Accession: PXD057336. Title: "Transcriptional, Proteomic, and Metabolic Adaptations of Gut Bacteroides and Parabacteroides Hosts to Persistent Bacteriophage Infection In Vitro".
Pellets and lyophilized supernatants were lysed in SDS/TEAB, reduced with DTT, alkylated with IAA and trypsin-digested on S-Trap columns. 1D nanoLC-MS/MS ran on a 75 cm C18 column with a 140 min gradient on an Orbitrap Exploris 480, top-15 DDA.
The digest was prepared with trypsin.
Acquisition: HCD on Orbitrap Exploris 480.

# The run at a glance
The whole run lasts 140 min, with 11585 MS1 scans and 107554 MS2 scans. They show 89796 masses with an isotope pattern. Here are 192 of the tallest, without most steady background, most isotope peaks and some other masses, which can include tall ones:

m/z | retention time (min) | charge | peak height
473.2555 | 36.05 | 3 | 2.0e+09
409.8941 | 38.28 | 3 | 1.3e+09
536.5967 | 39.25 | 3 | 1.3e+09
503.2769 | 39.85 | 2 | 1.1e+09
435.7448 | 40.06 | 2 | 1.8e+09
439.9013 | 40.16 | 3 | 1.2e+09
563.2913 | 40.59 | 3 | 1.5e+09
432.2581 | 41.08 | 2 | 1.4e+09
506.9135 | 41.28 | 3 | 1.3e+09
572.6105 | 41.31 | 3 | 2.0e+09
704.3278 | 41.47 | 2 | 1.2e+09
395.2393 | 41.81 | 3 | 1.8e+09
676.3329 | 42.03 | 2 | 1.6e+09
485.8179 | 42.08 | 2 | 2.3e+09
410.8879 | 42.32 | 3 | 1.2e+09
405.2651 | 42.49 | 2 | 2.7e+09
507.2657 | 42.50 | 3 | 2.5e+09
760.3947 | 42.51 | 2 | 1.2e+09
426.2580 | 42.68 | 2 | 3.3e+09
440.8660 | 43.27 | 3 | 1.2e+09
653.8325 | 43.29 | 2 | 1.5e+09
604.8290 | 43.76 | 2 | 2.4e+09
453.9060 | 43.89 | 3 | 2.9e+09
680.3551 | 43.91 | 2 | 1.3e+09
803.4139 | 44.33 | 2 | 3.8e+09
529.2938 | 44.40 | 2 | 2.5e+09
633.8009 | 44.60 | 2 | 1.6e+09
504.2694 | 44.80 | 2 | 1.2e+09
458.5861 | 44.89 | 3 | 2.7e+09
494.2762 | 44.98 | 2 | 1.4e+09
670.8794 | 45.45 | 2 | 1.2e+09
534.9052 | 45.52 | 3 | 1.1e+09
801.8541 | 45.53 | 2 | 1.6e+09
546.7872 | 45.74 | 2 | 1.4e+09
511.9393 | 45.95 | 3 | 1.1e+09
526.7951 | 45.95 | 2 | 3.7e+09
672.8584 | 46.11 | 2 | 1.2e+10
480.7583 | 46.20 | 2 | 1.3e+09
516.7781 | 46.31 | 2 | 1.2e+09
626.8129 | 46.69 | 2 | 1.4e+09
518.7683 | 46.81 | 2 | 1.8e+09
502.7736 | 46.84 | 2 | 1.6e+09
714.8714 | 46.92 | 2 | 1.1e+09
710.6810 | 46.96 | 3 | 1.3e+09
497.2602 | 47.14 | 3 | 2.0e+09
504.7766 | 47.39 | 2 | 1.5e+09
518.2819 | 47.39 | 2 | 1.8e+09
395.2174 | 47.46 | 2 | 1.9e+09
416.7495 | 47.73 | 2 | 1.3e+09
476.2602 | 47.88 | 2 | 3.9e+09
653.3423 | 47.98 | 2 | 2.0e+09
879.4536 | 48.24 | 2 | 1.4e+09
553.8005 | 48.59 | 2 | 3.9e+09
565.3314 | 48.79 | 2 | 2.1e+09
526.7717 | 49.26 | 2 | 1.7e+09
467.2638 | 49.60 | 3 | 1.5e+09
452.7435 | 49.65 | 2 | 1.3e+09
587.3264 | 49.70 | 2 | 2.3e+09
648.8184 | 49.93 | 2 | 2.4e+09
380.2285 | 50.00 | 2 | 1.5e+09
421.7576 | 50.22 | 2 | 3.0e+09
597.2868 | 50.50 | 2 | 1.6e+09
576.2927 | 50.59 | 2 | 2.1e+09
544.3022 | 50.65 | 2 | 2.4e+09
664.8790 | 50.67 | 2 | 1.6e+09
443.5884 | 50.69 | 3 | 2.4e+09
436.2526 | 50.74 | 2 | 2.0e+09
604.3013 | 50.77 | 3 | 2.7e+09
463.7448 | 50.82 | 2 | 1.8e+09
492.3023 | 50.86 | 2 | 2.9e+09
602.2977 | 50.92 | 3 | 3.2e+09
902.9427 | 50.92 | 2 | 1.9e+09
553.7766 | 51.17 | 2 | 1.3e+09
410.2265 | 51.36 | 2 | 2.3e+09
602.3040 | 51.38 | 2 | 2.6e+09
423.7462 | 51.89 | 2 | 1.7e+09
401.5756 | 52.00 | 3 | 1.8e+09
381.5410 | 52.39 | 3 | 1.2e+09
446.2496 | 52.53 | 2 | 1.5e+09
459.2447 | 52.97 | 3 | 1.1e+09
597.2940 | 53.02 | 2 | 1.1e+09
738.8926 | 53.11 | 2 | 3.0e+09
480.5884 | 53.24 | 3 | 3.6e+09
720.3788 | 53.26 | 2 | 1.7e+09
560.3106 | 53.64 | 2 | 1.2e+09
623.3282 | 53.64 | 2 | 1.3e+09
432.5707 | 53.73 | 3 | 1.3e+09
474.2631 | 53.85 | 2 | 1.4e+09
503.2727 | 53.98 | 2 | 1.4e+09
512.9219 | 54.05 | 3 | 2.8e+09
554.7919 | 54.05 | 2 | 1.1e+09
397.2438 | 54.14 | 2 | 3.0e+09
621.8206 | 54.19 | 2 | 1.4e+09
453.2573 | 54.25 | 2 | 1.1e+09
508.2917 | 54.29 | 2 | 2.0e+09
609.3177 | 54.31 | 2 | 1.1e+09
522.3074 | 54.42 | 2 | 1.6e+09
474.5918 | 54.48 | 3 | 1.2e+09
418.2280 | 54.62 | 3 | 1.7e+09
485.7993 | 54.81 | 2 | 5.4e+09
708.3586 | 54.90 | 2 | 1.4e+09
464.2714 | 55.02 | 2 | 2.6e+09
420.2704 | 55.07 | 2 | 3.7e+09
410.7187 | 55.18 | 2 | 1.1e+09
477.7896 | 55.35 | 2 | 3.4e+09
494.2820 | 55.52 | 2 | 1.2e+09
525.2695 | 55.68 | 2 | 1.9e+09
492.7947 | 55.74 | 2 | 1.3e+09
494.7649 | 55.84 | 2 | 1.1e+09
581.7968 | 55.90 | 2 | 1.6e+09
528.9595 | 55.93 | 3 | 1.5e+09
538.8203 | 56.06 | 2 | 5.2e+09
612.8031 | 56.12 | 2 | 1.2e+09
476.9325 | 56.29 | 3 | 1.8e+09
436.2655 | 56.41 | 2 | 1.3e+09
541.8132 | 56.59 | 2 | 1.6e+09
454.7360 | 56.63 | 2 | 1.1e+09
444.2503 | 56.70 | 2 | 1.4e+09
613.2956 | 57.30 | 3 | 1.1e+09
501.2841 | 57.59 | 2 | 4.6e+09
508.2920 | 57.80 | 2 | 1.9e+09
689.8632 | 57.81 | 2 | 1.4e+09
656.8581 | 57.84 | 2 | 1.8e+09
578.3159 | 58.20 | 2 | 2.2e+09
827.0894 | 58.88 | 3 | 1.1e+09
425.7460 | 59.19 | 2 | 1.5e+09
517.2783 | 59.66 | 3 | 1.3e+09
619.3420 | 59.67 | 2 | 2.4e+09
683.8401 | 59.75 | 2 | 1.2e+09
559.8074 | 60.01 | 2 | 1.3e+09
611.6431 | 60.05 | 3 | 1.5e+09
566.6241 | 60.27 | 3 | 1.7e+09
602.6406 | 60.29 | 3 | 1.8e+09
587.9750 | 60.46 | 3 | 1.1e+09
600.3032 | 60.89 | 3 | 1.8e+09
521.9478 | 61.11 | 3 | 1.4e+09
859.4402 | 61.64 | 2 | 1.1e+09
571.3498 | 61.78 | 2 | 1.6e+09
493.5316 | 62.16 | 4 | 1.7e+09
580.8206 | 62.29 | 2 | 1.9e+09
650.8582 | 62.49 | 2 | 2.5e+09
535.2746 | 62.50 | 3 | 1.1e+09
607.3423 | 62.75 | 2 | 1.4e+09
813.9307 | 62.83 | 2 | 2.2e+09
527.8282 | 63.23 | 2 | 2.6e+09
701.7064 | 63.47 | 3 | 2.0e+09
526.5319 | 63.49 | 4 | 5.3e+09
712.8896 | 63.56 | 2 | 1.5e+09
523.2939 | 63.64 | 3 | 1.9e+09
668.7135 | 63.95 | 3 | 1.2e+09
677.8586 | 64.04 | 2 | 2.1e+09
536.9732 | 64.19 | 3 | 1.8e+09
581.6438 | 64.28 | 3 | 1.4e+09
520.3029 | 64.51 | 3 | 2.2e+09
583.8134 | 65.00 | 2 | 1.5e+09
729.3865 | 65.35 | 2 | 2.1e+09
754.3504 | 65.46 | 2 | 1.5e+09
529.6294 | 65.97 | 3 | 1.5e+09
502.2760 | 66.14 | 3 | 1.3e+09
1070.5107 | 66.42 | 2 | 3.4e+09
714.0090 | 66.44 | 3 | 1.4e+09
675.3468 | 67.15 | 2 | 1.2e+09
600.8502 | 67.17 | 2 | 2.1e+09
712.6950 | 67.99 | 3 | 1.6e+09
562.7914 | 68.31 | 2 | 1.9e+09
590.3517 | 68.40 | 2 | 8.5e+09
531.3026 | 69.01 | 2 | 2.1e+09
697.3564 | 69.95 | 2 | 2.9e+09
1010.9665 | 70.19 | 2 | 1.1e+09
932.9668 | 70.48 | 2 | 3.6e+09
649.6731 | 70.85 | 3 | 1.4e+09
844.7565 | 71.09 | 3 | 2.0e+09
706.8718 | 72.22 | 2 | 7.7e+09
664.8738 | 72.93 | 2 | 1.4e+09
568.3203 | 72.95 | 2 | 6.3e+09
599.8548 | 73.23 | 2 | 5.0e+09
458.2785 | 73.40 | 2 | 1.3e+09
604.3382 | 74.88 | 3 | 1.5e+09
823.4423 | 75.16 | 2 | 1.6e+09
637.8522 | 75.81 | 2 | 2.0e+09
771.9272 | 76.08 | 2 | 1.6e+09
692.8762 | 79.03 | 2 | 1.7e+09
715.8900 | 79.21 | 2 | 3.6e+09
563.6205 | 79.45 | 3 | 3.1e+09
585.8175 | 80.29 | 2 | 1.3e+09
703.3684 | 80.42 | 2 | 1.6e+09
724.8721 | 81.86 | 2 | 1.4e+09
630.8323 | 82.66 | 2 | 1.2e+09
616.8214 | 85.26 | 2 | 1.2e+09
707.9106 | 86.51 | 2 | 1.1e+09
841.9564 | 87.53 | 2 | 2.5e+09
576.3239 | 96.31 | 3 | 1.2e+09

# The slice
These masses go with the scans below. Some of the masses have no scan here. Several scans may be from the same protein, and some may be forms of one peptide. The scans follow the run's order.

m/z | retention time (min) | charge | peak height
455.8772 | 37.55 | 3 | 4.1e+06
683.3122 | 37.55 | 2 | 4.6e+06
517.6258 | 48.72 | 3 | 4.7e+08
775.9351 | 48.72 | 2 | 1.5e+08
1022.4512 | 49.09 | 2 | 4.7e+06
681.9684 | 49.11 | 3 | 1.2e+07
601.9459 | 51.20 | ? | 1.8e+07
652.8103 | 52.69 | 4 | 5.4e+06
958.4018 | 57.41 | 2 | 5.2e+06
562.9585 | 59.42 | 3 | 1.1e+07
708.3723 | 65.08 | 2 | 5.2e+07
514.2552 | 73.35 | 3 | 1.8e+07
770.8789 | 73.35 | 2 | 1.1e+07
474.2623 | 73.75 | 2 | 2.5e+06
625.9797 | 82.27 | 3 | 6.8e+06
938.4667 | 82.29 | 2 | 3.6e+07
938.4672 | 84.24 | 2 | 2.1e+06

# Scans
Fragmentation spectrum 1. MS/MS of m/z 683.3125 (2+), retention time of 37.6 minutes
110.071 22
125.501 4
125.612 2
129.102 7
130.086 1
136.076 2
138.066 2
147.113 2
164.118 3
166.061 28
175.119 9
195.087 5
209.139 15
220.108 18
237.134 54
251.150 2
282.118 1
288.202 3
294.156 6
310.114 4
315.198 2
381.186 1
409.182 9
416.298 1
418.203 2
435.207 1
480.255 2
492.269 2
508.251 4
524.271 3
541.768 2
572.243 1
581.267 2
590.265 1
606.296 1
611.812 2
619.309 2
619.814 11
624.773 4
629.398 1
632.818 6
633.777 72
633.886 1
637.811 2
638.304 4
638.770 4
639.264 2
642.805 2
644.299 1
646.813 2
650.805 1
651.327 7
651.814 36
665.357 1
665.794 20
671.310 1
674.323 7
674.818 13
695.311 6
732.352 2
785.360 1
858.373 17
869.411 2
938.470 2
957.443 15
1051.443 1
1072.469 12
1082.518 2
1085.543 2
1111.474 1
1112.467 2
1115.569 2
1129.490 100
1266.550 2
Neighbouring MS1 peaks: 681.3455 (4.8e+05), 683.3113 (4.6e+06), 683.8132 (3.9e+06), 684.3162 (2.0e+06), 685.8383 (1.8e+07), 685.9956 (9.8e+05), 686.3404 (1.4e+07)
Labelled peaks: 175.119 [y1], 418.203 [y3], 581.267 [y4], 695.311 [y5], 858.373 [y6], 957.443 [y7], 1072.469 [y8], 1129.490 [y9], 1266.550 [y10], 633.777 [y10^2], 237.134 [b2], 294.156 [b3], 409.182 [b4], 508.251 [b5], 671.310 [b6], 785.360 [b7], 1111.474 [y9-18], 1112.467 [y9-17], 624.773 [y10-18^2], 209.139 [a2], 381.186 [a4], 480.255 [a5], 195.087 [int(HG)], 310.114 [int(HGD)], 110.071 [imm(H)], 136.076 [imm(Y)]
Possible sequences:
  VHGDVYNYNER (confidence 0.99)

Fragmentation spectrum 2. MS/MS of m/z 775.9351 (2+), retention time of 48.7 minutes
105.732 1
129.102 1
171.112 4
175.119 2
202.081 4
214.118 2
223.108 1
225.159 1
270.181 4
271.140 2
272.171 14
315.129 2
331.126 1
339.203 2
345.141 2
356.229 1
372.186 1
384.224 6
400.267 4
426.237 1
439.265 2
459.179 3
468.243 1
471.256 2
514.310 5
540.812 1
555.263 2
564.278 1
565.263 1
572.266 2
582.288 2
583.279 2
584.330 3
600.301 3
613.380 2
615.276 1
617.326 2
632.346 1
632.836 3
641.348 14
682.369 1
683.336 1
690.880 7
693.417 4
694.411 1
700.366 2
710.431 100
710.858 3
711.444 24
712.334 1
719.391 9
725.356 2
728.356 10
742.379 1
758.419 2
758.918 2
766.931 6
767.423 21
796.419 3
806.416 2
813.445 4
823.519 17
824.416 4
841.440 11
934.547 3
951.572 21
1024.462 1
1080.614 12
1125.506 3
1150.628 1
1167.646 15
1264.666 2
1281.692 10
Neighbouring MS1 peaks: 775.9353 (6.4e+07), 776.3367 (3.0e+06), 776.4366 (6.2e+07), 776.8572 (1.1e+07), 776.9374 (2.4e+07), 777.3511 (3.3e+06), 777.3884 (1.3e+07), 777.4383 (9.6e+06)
Labelled peaks: 175.119 [y1], 272.171 [y2], 400.267 [y3], 514.310 [y4], 613.380 [y5], 710.431 [y6], 823.519 [y7], 951.572 [y8], 1080.614 [y9], 540.812 [y9^2], 1167.646 [y10], 584.330 [y10^2], 1281.692 [y11], 641.348 [y11^2], 690.880 [y12^2], 719.391 [y13^2], 171.112 [b2], 270.181 [b3], 384.224 [b4], 471.256 [b5], 600.301 [b6], 728.356 [b7], 841.440 [b8], 934.547 [y8-17], 1150.628 [y10-17], 1264.666 [y11-17], 632.346 [y11-18^2], 632.836 [y11-17^2], 682.369 [y12-17^2], 582.288 [b6-18], 824.416 [b8-17], 356.229 [a4], 700.366 [a7], 813.445 [a8], 766.931 [p-18^2], 767.423 [p-17^2], 202.081 [int(NS)], 214.118 [int(VN)], 271.140 [int(GVN)], 331.126 [int(NSE)], 339.203 [int(QIP)], 345.141 [int(SEQ)], 439.265 [int(PVNK)], 468.243 [int(EQIP)]
Possible sequences:
  LGVNSEQIPVNKPR (confidence 0.99)

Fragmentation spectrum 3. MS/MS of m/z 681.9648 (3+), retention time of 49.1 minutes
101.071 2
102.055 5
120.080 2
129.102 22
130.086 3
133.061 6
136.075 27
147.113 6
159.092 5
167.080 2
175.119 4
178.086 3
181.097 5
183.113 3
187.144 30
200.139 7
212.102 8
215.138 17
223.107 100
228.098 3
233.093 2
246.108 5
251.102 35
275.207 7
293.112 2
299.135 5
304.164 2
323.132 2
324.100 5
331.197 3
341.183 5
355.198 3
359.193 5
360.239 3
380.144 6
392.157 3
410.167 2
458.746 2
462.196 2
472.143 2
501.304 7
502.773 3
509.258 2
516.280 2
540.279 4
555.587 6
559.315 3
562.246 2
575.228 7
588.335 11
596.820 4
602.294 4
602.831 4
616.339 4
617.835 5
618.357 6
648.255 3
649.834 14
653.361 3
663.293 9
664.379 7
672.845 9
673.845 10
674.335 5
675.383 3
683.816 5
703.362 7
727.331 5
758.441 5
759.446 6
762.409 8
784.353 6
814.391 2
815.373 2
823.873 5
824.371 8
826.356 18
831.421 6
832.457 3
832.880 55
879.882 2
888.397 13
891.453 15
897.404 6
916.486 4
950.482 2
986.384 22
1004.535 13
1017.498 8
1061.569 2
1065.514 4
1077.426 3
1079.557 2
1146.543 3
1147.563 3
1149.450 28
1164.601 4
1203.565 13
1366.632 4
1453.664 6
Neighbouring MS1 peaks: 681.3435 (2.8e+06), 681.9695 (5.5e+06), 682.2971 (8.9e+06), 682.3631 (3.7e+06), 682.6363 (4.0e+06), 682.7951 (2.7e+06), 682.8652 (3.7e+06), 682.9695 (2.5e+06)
Labelled peaks: 147.113 [y1], 275.207 [y2], 501.304 [y4], 588.335 [y5], 703.362 [y6], 831.421 [y7], 1017.498 [y8], 509.258 [y8^2], 1146.543 [y9], 1203.565 [y10], 1366.632 [y11], 683.816 [y11^2], 1453.664 [y12], 727.331 [y12^2], 784.353 [y13^2], 832.880 [y14^2], 555.587 [y14^3], 897.404 [y15^2], 251.102 [b2], 380.144 [b3], 129.102 [y1-18], 130.086 [y1-17], 814.391 [y7-17], 823.873 [y14-18^2], 824.371 [y14-17^2], 888.397 [y15-18^2], 233.093 [b2-18], 223.107 [a2], 212.102 [int(PN)], 293.112 [int(YE)], 299.135 [int(PNS)], 355.198 [int(PEK)], 462.196 [int(PNSY)], 101.071 [imm(Q)], 102.055 [imm(E)], 136.075 [imm(Y)], 159.092 [imm(W)]
Possible sequences:
  SYEPNSYGEWQDSPEKK (confidence 0.90)

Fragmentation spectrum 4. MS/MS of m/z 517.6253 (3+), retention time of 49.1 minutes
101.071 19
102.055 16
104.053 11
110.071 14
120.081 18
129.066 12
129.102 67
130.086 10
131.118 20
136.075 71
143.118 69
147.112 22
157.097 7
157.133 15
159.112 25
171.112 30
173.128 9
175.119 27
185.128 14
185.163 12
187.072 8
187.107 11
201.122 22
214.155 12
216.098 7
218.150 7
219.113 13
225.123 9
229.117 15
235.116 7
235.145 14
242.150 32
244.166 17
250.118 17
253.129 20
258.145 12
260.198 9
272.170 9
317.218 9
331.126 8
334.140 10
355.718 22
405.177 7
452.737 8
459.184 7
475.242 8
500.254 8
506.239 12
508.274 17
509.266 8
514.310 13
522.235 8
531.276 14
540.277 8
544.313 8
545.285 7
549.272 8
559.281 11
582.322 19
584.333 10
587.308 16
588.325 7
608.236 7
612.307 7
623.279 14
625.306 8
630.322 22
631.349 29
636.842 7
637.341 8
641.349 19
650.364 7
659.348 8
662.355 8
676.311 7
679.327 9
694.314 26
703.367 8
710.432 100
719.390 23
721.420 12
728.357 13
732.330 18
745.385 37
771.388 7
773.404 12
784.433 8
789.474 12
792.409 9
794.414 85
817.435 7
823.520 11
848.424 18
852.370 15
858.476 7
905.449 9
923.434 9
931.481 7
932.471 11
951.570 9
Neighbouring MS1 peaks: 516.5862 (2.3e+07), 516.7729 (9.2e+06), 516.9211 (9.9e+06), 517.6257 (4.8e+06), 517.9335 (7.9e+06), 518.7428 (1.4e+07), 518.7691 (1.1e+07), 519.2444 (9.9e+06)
The same neutral mass as scan 2, at another charge and at about the same time. Shared peaks include that scan's y2, y4, y6, y7, y8, y10^2, y11^2 and y13^2.
Labelled peaks: 175.119 [y1], 272.170 [y2], 514.310 [y4], 710.432 [y6], 355.718 [y6^2], 823.520 [y7], 951.570 [y8], 584.333 [y10^2], 641.349 [y11^2], 719.390 [y13^2], 171.112 [b2], 728.357 [b7], 631.349 [b12-18^2], 143.118 [a2], 331.126 [int(NSE)], 459.184 [int(NSEQ)], 101.071 [imm(Q)], 102.055 [imm(E)]
Possible sequences:
  LGVNSEQIPVNKPR (confidence 0.99)
Probable co-eluting peptide: KALPGDYIATM(+15.99)EAR, 3+, precursor 517.93. Ions: 522.235 [y4], 582.322 [b6], 623.279 [y5], 694.314 [y6], 745.385 [b7], 858.476 [b8]

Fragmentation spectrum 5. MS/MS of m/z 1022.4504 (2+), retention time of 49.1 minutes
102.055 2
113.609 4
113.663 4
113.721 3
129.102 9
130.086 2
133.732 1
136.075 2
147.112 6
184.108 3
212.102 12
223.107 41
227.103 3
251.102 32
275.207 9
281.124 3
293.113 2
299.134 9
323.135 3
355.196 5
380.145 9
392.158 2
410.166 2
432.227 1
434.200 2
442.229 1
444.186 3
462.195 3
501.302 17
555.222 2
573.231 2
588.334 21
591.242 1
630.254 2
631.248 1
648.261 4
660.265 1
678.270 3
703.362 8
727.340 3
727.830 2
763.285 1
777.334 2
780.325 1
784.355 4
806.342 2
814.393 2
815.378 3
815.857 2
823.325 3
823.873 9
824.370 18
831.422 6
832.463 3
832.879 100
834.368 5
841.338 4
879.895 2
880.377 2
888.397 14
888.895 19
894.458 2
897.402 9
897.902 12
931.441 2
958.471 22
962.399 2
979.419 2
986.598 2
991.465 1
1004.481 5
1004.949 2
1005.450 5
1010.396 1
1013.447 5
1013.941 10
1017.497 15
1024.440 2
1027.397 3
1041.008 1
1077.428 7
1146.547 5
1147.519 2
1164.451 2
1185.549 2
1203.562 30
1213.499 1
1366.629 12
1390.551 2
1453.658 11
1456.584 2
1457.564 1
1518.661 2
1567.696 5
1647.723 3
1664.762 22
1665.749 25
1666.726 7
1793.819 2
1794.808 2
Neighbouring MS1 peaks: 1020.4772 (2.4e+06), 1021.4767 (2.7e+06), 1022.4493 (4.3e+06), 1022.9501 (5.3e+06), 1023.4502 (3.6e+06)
The same neutral mass as scan 3, in a different charge state and at about the same time. Shared peaks include scan 3's y9, y10, y11, y12, y12^2, y13^2, y14^2 and y15^2.
Labelled peaks: 147.112 [y1], 275.207 [y2], 501.302 [y4], 588.334 [y5], 703.362 [y6], 831.422 [y7], 1017.497 [y8], 1146.547 [y9], 1203.562 [y10], 1366.629 [y11], 1453.658 [y12], 727.340 [y12^2], 1567.696 [y13], 784.355 [y13^2], 1664.762 [y14], 832.879 [y14^2], 1793.819 [y15], 897.402 [y15^2], 251.102 [b2], 380.145 [b3], 591.242 [b5], 678.270 [b6], 841.338 [b7], 1027.397 [b9], 1456.584 [b12], 129.102 [y1-18], 130.086 [y1-17], 814.393 [y7-17], 1185.549 [y10-18], 1647.723 [y14-17], 823.873 [y14-18^2], 824.370 [y14-17^2], 888.397 [y15-18^2], 888.895 [y15-17^2], 573.231 [b5-18], 660.265 [b6-18], 823.325 [b7-18], 223.107 [a2], 1013.447 [p-18^2], 1013.941 [p-17^2], 184.108 [int(PN-28)], 212.102 [int(PN)], 227.103 [int(EP)], 281.124 [int(PNS-18)], 293.113 [int(YE)], 299.134 [int(PNS)], 355.196 [int(PEK)], 442.229 [int(SPEK)], 444.186 [int(EWQ)], 462.195 [int(PNSY)], 648.261 [int(PNSYGE)], 102.055 [imm(E)], 136.075 [imm(Y)], 897.902 [y15^2+i], 1794.808 [y15+i]
Possible sequences:
  SYEPNSYGEWQDSPEKK (confidence 0.99)

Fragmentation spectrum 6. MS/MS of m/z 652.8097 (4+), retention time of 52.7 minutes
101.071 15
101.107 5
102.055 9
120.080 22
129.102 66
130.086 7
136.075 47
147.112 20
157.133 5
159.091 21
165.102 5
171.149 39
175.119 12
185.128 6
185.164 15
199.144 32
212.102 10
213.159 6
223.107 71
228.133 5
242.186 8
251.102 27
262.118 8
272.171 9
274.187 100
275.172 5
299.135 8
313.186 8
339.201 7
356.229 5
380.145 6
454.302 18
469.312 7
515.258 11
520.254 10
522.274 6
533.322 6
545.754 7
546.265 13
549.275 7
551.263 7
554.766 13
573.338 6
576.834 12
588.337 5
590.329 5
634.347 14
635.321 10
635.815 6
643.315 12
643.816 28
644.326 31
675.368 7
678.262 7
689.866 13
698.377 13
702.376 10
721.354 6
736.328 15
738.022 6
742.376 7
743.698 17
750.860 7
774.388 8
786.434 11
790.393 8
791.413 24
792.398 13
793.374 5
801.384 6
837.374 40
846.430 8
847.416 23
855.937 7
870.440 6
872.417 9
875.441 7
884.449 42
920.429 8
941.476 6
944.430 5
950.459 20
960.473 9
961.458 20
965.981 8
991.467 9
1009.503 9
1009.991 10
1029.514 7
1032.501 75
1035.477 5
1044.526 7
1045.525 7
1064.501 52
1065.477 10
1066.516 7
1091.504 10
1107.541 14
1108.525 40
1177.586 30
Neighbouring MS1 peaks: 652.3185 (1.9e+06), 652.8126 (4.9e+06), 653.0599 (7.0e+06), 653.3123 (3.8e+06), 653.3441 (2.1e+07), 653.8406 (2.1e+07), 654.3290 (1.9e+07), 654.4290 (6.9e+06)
Compared with scan 5, the neutral mass is about 564.32 Da heavier. Shared peaks include scan 5's b2, b3 and y1. Moved by the same mass, divided by the ion's charge: that scan's y12^2 to 1009.503 (y17^2 here), y13^2 to 1066.516 (y18^2 here).
Labelled peaks: 147.112 [y1], 454.302 [y4], 533.322 [y9^2], 576.834 [y10^2], 634.347 [y11^2], 698.377 [y12^2], 791.413 [y13^2], 855.937 [y14^2], 884.449 [y15^2], 965.981 [y16^2], 644.326 [y16^3], 1009.503 [y17^2], 1066.516 [y18^2], 743.698 [y19^3], 251.102 [b2], 380.145 [b3], 129.102 [y1-18], 130.086 [y1-17], 689.866 [y12-17^2], 875.441 [y15-18^2], 223.107 [a2], 299.135 [int(PNS)], 101.071 [imm(Q)], 101.107 [imm(K)], 102.055 [imm(E)], 136.075 [imm(Y)], 159.091 [imm(W)]
Possible sequences:
  SYEPNSYGEWQDSPEKKEPPLK (confidence 0.99)
Probable co-eluting peptide: KLNLTTDMDVR, 2+, precursor 653.34. Ions: 175.119 [y1], 242.186 [b2], 274.187 [y2], 356.229 [b3], 469.312 [b4], 520.254 [y4], 736.328 [y6], 786.434 [b7], 837.374 [y7], 950.459 [y8], 1032.501 [b9], 1064.501 [y9], 1177.586 [y10]

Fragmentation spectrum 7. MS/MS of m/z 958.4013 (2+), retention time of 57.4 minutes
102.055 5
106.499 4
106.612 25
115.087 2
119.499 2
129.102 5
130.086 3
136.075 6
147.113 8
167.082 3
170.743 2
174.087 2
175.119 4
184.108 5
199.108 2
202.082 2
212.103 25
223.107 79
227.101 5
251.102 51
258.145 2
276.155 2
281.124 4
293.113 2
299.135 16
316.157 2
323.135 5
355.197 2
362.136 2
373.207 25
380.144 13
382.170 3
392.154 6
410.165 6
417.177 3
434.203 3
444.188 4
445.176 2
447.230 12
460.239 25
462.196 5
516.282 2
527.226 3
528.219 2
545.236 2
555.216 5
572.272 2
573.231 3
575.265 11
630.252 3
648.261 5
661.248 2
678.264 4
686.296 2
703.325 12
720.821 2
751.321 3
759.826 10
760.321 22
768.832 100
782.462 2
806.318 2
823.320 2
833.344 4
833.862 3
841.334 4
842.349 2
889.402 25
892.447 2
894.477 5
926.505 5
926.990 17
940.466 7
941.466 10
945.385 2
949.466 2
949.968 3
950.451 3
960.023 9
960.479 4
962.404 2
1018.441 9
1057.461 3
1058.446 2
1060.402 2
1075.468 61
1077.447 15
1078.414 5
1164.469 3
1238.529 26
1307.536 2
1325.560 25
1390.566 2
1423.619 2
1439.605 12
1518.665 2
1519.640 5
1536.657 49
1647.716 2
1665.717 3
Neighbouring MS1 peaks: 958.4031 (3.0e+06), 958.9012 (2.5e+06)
Compared with scan 3, this peptide measures about 128.08 Da lighter. The peaks in common include that scan's b2, b3 and y1. Shifted by that mass: that scan's y5 to 460.239 (y4 here), y6 to 575.265 (y5 here), y7 to 703.325 (y6 here), y8 to 889.402 (y7 here), y9 to 1018.441 (y8 here).
Labelled peaks: 147.113 [y1], 276.155 [y2], 373.207 [y3], 460.239 [y4], 575.265 [y5], 703.325 [y6], 889.402 [y7], 1018.441 [y8], 1075.468 [y9], 1238.529 [y10], 1325.560 [y11], 1439.605 [y12], 1536.657 [y13], 768.832 [y13^2], 251.102 [b2], 380.144 [b3], 841.334 [b7], 129.102 [y1-18], 130.086 [y1-17], 258.145 [y2-18], 355.197 [y3-18], 686.296 [y6-17], 1057.461 [y9-18], 1058.446 [y9-17], 1519.640 [y13-17], 759.826 [y13-18^2], 760.321 [y13-17^2], 362.136 [b3-18], 573.231 [b5-18], 661.248 [b6-17], 823.320 [b7-18], 223.107 [a2], 174.087 [int(NS-28)], 184.108 [int(PN-28)], 199.108 [int(EP-28)], 202.082 [int(NS)], 212.103 [int(PN)], 227.101 [int(EP)], 281.124 [int(PNS-18)], 293.113 [int(YE)], 299.135 [int(PNS)], 444.188 [int(EWQ)], 462.196 [int(PNSY)], 648.261 [int(PNSYGE)], 102.055 [imm(E)], 136.075 [imm(Y)]
Possible sequences:
  SYEPNSYGEWQDSPEK (confidence 0.99)

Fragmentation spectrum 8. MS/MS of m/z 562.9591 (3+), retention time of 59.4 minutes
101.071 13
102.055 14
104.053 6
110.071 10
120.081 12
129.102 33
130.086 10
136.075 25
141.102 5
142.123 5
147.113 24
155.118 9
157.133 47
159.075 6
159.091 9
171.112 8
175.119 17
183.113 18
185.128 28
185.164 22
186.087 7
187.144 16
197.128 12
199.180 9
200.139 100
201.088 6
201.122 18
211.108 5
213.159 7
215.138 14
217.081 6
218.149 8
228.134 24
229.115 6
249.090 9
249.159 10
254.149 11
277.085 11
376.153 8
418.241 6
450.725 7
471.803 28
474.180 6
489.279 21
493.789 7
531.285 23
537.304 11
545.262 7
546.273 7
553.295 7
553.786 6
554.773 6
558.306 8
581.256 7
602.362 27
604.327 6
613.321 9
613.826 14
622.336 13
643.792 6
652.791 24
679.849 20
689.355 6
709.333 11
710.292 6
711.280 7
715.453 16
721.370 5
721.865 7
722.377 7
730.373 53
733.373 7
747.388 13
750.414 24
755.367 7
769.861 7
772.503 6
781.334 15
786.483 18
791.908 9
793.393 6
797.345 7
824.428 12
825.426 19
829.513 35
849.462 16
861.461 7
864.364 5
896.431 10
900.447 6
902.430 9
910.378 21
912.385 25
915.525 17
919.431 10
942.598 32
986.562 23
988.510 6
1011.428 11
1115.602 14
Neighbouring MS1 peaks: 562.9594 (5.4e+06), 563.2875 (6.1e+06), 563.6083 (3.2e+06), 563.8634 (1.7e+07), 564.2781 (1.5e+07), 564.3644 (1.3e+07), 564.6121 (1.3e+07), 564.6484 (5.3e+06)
Labelled peaks: 175.119 [y1], 418.241 [y3], 489.279 [y4], 602.362 [y5], 715.453 [y6], 786.483 [y7], 915.525 [y8], 986.562 [y9], 493.789 [y9^2], 1115.602 [y10], 558.306 [y10^2], 622.336 [y11^2], 679.849 [y12^2], 730.373 [y13^2], 228.134 [b2], 613.826 [y11-17^2], 721.370 [y13-18^2], 721.865 [y13-17^2], 211.108 [b2-17], 200.139 [a2], 474.180 [int(TDQE)], 101.071 [imm(Q)], 102.055 [imm(E)]
Possible sequences:
  NLTDQEAEAIIAKDR (confidence 0.99)

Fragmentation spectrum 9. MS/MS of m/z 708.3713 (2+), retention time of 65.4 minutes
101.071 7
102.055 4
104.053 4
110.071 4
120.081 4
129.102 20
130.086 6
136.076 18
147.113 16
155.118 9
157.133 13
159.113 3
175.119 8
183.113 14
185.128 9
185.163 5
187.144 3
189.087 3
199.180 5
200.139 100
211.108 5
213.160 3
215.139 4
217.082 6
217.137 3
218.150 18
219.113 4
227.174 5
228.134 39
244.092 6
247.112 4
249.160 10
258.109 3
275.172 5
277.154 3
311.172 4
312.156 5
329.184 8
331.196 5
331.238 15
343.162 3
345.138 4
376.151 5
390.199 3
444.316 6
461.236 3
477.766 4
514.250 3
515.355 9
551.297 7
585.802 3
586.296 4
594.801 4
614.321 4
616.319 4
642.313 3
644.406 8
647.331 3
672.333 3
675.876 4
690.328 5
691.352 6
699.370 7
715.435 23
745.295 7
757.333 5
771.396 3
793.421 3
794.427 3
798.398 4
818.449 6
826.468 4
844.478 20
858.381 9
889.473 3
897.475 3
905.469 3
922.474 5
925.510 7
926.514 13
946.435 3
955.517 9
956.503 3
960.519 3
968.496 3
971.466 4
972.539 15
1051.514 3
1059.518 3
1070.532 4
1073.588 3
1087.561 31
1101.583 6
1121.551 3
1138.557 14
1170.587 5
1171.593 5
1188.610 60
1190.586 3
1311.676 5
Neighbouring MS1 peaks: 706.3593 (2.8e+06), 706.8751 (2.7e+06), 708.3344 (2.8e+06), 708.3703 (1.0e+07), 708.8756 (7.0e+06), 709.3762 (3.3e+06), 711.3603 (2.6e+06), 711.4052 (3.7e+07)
Against scan 8, this peptide measures about 271.13 Da lighter. Recurring here: that scan's b2. Shifted by that mass: scan 8's y3 to 147.113 (y1 here), y4 to 218.150 (y2 here), y5 to 331.238 (y3 here), y6 to 444.316 (y4 here), y7 to 515.355 (y5 here).
Labelled peaks: 147.113 [y1], 218.150 [y2], 331.238 [y3], 444.316 [y4], 515.355 [y5], 644.406 [y6], 715.435 [y7], 844.478 [y8], 972.539 [y9], 1087.561 [y10], 1188.610 [y11], 228.134 [b2], 329.184 [b3], 129.102 [y1-18], 130.086 [y1-17], 826.468 [y8-18], 955.517 [y9-17], 477.766 [y9-18^2], 1070.532 [y10-17], 1170.587 [y11-18], 1171.593 [y11-17], 585.802 [y11-18^2], 586.296 [y11-17^2], 211.108 [b2-17], 311.172 [b3-18], 312.156 [b3-17], 200.139 [a2], 699.370 [p-18^2], 157.133 [int(AI-28)], 185.128 [int(AI)], 187.144 [int(LT-28)], 189.087 [int(TD-28)], 199.180 [int(II-28)], 215.139 [int(LT)], 217.082 [int(TD)], 227.174 [int(II)], 244.092 [int(DQ)], 258.109 [int(QE)], 345.138 [int(TDQ)], 101.071 [imm(Q)], 102.055 [imm(E)]
Possible sequences:
  NLTDQEAEAIIAK (confidence 0.99)

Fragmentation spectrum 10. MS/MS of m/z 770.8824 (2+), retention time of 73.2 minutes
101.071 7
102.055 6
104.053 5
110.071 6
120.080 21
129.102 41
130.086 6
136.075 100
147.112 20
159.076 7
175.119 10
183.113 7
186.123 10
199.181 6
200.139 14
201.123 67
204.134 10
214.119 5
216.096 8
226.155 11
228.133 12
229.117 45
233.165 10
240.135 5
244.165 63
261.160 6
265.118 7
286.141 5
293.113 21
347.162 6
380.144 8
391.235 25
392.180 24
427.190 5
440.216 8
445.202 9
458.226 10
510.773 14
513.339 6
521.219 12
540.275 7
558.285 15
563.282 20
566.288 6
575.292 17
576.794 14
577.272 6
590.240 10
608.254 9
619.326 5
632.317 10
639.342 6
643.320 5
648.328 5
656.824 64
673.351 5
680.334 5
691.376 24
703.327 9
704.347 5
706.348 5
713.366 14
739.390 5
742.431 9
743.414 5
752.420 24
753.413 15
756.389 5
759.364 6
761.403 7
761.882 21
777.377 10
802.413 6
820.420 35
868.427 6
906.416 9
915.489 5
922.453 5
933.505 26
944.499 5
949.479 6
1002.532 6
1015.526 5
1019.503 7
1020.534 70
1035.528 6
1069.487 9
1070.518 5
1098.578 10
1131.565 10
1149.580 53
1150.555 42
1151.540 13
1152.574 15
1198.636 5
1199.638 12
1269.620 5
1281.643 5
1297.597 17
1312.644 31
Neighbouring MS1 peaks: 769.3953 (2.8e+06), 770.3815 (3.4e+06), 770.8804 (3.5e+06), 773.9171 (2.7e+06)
Labelled peaks: 147.112 [y1], 244.165 [y2], 391.235 [y3], 563.282 [y5], 691.376 [y6], 820.420 [y7], 933.505 [y8], 1020.534 [y9], 510.773 [y9^2], 1149.580 [y10], 575.292 [y10^2], 1312.644 [y11], 656.824 [y11^2], 713.366 [y12^2], 229.117 [b2], 392.180 [b3], 521.219 [b4], 608.254 [b5], 1297.597 [b11], 129.102 [y1-18], 130.086 [y1-17], 226.155 [y2-18], 802.413 [y7-18], 915.489 [y8-18], 1002.532 [y9-18], 1131.565 [y10-18], 566.288 [y10-18^2], 590.240 [b5-18], 703.327 [b6-18], 201.123 [a2], 761.882 [p-18^2], 186.123 [int(KG)], 265.118 [int(YE-28)], 293.113 [int(YE)], 380.144 [int(YES)], 102.055 [imm(E)], 120.080 [imm(F)], 136.075 [imm(Y)]
Possible sequences:
  DLYESIEKGDFPK (confidence 0.99)

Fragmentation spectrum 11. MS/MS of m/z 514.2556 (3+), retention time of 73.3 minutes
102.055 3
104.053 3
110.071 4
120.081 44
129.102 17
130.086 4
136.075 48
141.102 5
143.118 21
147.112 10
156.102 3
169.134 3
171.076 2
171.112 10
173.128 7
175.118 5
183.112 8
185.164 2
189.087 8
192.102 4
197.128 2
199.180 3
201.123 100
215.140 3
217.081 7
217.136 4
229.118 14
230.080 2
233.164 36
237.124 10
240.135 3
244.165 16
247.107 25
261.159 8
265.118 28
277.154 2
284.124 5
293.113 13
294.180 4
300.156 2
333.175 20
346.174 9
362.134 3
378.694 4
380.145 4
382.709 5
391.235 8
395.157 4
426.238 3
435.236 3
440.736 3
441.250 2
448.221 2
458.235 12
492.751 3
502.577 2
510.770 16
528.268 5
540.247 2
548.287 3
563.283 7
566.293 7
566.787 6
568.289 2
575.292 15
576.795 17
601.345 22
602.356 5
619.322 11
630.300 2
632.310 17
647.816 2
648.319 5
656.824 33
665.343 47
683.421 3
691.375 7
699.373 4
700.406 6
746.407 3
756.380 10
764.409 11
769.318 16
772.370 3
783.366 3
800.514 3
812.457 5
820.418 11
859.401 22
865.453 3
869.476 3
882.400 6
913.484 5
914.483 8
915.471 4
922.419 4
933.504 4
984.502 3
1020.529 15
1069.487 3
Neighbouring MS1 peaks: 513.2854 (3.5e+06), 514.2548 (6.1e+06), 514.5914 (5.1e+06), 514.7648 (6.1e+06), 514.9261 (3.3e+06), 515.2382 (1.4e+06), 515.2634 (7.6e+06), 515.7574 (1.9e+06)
Same neutral mass as scan 10, at another charge and at about the same time. The peaks in common include scan 10's y5, y6, y7, y8, y9, y9^2, y10^2 and y11^2.
Labelled peaks: 147.112 [y1], 244.165 [y2], 391.235 [y3], 563.283 [y5], 691.375 [y6], 820.418 [y7], 933.504 [y8], 1020.529 [y9], 510.770 [y9^2], 575.292 [y10^2], 656.824 [y11^2], 229.118 [b2], 129.102 [y1-18], 130.086 [y1-17], 647.816 [y11-18^2], 201.123 [a2], 362.134 [int(YES-18)], 380.145 [int(YES)], 448.221 [int(KGDF)], 102.055 [imm(E)], 120.081 [imm(F)], 136.075 [imm(Y)]
Possible sequences:
  DLYESIEKGDFPK (confidence 0.99)

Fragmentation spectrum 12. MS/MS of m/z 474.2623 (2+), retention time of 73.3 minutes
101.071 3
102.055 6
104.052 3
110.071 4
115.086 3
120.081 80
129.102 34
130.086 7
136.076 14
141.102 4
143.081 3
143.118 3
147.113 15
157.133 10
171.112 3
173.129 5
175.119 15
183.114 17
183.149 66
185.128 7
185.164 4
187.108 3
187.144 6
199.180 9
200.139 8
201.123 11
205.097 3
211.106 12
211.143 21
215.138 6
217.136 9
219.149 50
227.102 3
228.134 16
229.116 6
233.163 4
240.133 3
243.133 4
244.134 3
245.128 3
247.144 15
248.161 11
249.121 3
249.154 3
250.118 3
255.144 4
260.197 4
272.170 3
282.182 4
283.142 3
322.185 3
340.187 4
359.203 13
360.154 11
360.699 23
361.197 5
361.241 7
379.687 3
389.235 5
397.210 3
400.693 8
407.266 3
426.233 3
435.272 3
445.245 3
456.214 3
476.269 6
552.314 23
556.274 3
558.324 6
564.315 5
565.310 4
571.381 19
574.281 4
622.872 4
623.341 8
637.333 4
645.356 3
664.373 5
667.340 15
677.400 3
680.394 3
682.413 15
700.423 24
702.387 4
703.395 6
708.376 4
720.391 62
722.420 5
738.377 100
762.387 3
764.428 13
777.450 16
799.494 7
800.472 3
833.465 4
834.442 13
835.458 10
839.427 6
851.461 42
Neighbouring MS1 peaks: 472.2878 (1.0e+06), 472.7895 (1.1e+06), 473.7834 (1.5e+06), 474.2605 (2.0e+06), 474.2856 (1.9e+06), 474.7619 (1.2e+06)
Labelled peaks: 147.113 [y1], 248.161 [y2], 361.241 [y3], 476.269 [y4], 623.341 [y5], 720.391 [y6], 360.699 [y6^2], 834.442 [y7], 228.134 [b2], 129.102 [y1-18], 130.086 [y1-17], 702.387 [y6-18], 211.106 [b2-17], 200.139 [a2], 360.154 [int(PFD)], 120.081 [imm(F)]
Possible sequences:
  INPFDLTK (confidence 0.99)

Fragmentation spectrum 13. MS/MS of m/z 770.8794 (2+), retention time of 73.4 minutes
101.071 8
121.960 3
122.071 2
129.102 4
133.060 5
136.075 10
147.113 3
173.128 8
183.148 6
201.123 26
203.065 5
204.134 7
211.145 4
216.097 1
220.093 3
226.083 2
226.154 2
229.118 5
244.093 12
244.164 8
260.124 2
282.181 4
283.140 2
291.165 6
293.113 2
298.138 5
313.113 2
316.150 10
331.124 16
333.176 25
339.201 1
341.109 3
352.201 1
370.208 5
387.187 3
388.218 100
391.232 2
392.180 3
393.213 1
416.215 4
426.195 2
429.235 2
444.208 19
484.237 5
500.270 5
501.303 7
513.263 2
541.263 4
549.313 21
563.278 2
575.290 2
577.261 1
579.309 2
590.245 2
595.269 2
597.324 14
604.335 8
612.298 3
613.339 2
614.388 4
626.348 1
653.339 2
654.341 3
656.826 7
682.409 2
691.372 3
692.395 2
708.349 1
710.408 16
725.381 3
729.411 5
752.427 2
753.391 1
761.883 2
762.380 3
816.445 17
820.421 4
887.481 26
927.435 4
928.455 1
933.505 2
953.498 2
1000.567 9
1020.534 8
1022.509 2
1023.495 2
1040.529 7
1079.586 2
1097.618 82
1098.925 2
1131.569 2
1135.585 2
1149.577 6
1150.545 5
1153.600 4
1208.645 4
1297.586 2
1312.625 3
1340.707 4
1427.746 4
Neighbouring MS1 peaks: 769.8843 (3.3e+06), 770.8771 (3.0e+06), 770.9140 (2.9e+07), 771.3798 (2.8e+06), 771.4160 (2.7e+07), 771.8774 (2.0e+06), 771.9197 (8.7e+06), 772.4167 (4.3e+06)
The same neutral mass as scan 11, at another charge and at about the same time. Shared peaks include that scan's y3, y5, y6, y7, y8, y9, y10^2 and y11^2.
Labelled peaks: 147.113 [y1], 244.164 [y2], 391.232 [y3], 563.278 [y5], 691.372 [y6], 820.421 [y7], 933.505 [y8], 1020.534 [y9], 1149.577 [y10], 575.290 [y10^2], 1312.625 [y11], 656.826 [y11^2], 229.118 [b2], 392.180 [b3], 1150.545 [b10], 1297.586 [b11], 129.102 [y1-18], 226.154 [y2-18], 1131.569 [y10-18], 590.245 [b5-18], 201.123 [a2], 761.883 [p-18^2], 762.380 [p-17^2], 136.075 [imm(Y)]
Possible sequences:
  DLYESIEKGDFPK (confidence 0.99)
Probable co-eluting peptide: ISDQPIASDLIPSGK, 2+, precursor 770.91. Ions: 204.134 [y2], 291.165 [y3], 316.150 [b3], 388.218 [y4], 444.208 [b4], 501.303 [y5], 541.263 [b5], 614.388 [y6], 654.341 [b6], 725.381 [b7], 729.411 [y7], 816.445 [y8], 887.481 [y9], 927.435 [b9], 1000.567 [y10], 1040.529 [b10], 1097.618 [y11], 1153.600 [b11], 1340.707 [y13]

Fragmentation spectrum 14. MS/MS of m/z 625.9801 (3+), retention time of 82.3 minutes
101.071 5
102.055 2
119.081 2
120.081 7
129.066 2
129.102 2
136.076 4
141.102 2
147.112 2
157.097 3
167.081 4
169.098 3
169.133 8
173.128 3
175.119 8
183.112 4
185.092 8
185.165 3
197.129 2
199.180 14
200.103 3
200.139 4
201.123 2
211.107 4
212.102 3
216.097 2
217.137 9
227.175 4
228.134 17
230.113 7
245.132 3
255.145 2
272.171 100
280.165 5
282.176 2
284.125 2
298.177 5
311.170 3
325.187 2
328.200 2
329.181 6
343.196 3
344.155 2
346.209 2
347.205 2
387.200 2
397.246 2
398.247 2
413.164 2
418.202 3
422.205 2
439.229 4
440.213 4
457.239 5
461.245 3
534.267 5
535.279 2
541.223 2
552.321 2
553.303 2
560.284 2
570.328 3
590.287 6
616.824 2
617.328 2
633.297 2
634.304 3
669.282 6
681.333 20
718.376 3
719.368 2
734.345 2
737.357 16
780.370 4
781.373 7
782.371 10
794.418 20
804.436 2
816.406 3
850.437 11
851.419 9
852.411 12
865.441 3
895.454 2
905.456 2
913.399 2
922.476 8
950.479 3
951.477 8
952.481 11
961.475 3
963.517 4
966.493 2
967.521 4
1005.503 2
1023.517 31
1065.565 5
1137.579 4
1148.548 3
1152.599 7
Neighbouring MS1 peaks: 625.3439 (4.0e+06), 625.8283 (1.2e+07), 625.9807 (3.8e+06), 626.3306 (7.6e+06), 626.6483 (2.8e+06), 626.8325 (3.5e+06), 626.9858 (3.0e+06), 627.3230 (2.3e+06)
Labelled peaks: 175.119 [y1], 347.205 [y3], 461.245 [y4], 590.287 [y5], 737.357 [y6], 850.437 [y7], 963.517 [y8], 816.406 [y14^2], 245.132 [b2], 913.399 [b8], 217.137 [a2], 101.071 [imm(Q)], 102.055 [imm(E)], 120.081 [imm(F)]
Possible sequences:
  LMPADEQQLLFENTAR (confidence 0.90)
Probable co-eluting peptide: LNTQLFFDPR, 2+, precursor 625.83. Ions: 228.134 [b2], 272.171 [y2], 329.181 [b3], 387.200 [y3], 457.239 [b4], 534.267 [y4], 681.333 [y5], 794.418 [y6], 922.476 [y7], 1023.517 [y8]

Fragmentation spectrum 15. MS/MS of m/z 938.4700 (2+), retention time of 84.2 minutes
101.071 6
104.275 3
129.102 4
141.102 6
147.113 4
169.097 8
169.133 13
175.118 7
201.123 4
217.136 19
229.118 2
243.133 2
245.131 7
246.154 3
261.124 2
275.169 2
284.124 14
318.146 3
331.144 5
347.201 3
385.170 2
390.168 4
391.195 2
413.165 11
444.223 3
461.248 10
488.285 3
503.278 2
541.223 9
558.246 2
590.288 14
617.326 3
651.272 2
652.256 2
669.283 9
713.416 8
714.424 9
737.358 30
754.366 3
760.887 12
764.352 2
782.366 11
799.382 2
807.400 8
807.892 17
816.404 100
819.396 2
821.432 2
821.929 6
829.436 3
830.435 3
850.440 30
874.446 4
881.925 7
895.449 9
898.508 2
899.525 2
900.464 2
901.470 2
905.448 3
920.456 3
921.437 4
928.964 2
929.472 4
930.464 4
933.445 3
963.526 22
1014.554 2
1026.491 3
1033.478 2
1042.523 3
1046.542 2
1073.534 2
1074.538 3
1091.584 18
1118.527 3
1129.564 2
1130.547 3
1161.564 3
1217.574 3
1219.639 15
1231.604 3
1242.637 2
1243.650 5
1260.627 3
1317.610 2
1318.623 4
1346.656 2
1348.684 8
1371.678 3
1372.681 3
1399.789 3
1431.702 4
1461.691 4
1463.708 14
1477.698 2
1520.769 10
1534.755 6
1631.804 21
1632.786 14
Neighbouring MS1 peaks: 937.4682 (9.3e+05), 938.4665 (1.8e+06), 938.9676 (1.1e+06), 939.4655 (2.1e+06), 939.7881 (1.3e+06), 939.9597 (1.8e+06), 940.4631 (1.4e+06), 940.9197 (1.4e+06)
Same neutral mass as scan 14, in a different charge state, but 2 min later. Recurring here: that scan's y1, y3, y4, y5, y6, y7, y8 and y14^2.
Labelled peaks: 175.118 [y1], 246.154 [y2], 347.201 [y3], 461.248 [y4], 590.288 [y5], 737.358 [y6], 850.440 [y7], 963.526 [y8], 1091.584 [y9], 1219.639 [y10], 1348.684 [y11], 1463.708 [y12], 1534.755 [y13], 1631.804 [y14], 816.404 [y14^2], 881.925 [y15^2], 245.131 [b2], 1026.491 [b9], 444.223 [y4-17], 807.400 [y14-18^2], 807.892 [y14-17^2], 217.136 [a2], 141.102 [int(PA-28)], 169.097 [int(PA)], 284.124 [int(PAD)], 413.165 [int(PADE)], 541.223 [int(PADEQ)], 669.283 [int(PADEQQ)], 101.071 [imm(Q)]
Possible sequences:
  LMPADEQQLLFENTAR (confidence 0.99)

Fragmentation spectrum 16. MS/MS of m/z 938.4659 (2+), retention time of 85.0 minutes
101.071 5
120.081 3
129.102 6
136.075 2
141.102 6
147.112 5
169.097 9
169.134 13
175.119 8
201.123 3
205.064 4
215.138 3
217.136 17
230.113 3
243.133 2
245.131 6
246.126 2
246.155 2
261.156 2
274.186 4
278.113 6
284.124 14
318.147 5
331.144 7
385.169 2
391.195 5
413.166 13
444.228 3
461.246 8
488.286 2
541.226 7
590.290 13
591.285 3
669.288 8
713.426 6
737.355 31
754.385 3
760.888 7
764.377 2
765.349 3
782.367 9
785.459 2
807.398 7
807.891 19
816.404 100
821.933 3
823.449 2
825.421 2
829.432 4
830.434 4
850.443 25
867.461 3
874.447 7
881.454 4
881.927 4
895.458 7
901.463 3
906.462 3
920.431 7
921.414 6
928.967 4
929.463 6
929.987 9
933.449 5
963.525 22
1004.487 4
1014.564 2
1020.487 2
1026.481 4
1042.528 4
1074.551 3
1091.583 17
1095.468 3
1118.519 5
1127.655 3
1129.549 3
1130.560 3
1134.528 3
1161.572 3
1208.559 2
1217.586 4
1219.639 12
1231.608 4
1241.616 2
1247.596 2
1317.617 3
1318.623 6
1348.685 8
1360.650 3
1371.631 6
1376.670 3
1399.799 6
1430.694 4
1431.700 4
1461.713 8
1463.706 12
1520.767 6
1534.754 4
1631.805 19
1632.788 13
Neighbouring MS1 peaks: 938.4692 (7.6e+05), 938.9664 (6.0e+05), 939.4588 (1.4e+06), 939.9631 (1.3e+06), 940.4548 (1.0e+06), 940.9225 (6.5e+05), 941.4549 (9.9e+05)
The same neutral mass as scan 14, at another charge, but 3 min later. Shared peaks include that scan's b2, y1, y4, y5, y6, y7, y8 and y14^2.
Labelled peaks: 175.119 [y1], 246.155 [y2], 461.246 [y4], 590.290 [y5], 737.355 [y6], 850.443 [y7], 963.525 [y8], 1091.583 [y9], 1219.639 [y10], 1348.685 [y11], 1463.706 [y12], 1534.754 [y13], 1631.805 [y14], 816.404 [y14^2], 881.927 [y15^2], 245.131 [b2], 1026.481 [b9], 1074.551 [y9-17], 807.398 [y14-18^2], 807.891 [y14-17^2], 217.136 [a2], 929.463 [p-18^2], 141.102 [int(PA-28)], 169.097 [int(PA)], 284.124 [int(PAD)], 413.166 [int(PADE)], 541.226 [int(PADEQ)], 669.288 [int(PADEQQ)], 101.071 [imm(Q)], 120.081 [imm(F)]
Possible sequences:
  LMPADEQQLLFENTAR (confidence 0.99)
Probable co-eluting peptide: GM(+15.99)LVTELNAGQMVEDVR, 2+, precursor 939.46. Ions: 205.064 [b2], 274.186 [y2], 318.147 [b3], 933.449 [y8], 1004.487 [y9], 1118.519 [y10], 1231.608 [y11], 1360.650 [b13]

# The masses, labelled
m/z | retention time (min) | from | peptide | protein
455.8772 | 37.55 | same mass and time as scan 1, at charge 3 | VHGDVYNYNER | Catalase (A0A412P8W0)
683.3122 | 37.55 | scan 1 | VHGDVYNYNER | Catalase (A0A412P8W0)
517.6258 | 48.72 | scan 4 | LGVNSEQIPVNKPR | Catalase (A0A412P8W0)
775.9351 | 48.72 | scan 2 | LGVNSEQIPVNKPR | Catalase (A0A412P8W0)
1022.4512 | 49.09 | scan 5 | SYEPNSYGEWQDSPEKK | Catalase (A0A412P8W0)
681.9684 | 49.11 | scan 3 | SYEPNSYGEWQDSPEKK | Catalase (A0A412P8W0)
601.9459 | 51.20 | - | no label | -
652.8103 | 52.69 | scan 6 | SYEPNSYGEWQDSPEKKEPPLK | Catalase (A0A412P8W0)
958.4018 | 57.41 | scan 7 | SYEPNSYGEWQDSPEK | Catalase (A0A412P8W0)
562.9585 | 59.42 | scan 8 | NLTDQEAEAIIAKDR | Catalase (A0A412P8W0)
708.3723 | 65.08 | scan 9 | NLTDQEAEAIIAK | Catalase (A0A412P8W0)
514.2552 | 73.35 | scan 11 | DLYESIEKGDFPK | Catalase (A0A412P8W0)
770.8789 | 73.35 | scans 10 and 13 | DLYESIEKGDFPK | Catalase (A0A412P8W0)
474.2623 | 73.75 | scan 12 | INPFDLTK | Catalase (A0A412P8W0)
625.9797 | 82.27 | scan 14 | LMPADEQQLLFENTAR | Catalase (A0A412P8W0)
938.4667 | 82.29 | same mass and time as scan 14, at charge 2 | LMPADEQQLLFENTAR | Catalase (A0A412P8W0)
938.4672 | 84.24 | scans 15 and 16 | LMPADEQQLLFENTAR | Catalase (A0A412P8W0)

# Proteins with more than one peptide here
- Scans 1, 2, 3, 4, 5, 6, 7, 8, 9, 10, 11, 12, 13, 14, 15 and 16: 10 peptides of Catalase (DWX27_12075, A0A412P8W0, Bacteroides intestinalis). These scans cover residues 223-237, 243-255, 273-280, 345-358, 381-413 and 429-444 of its 488 residues.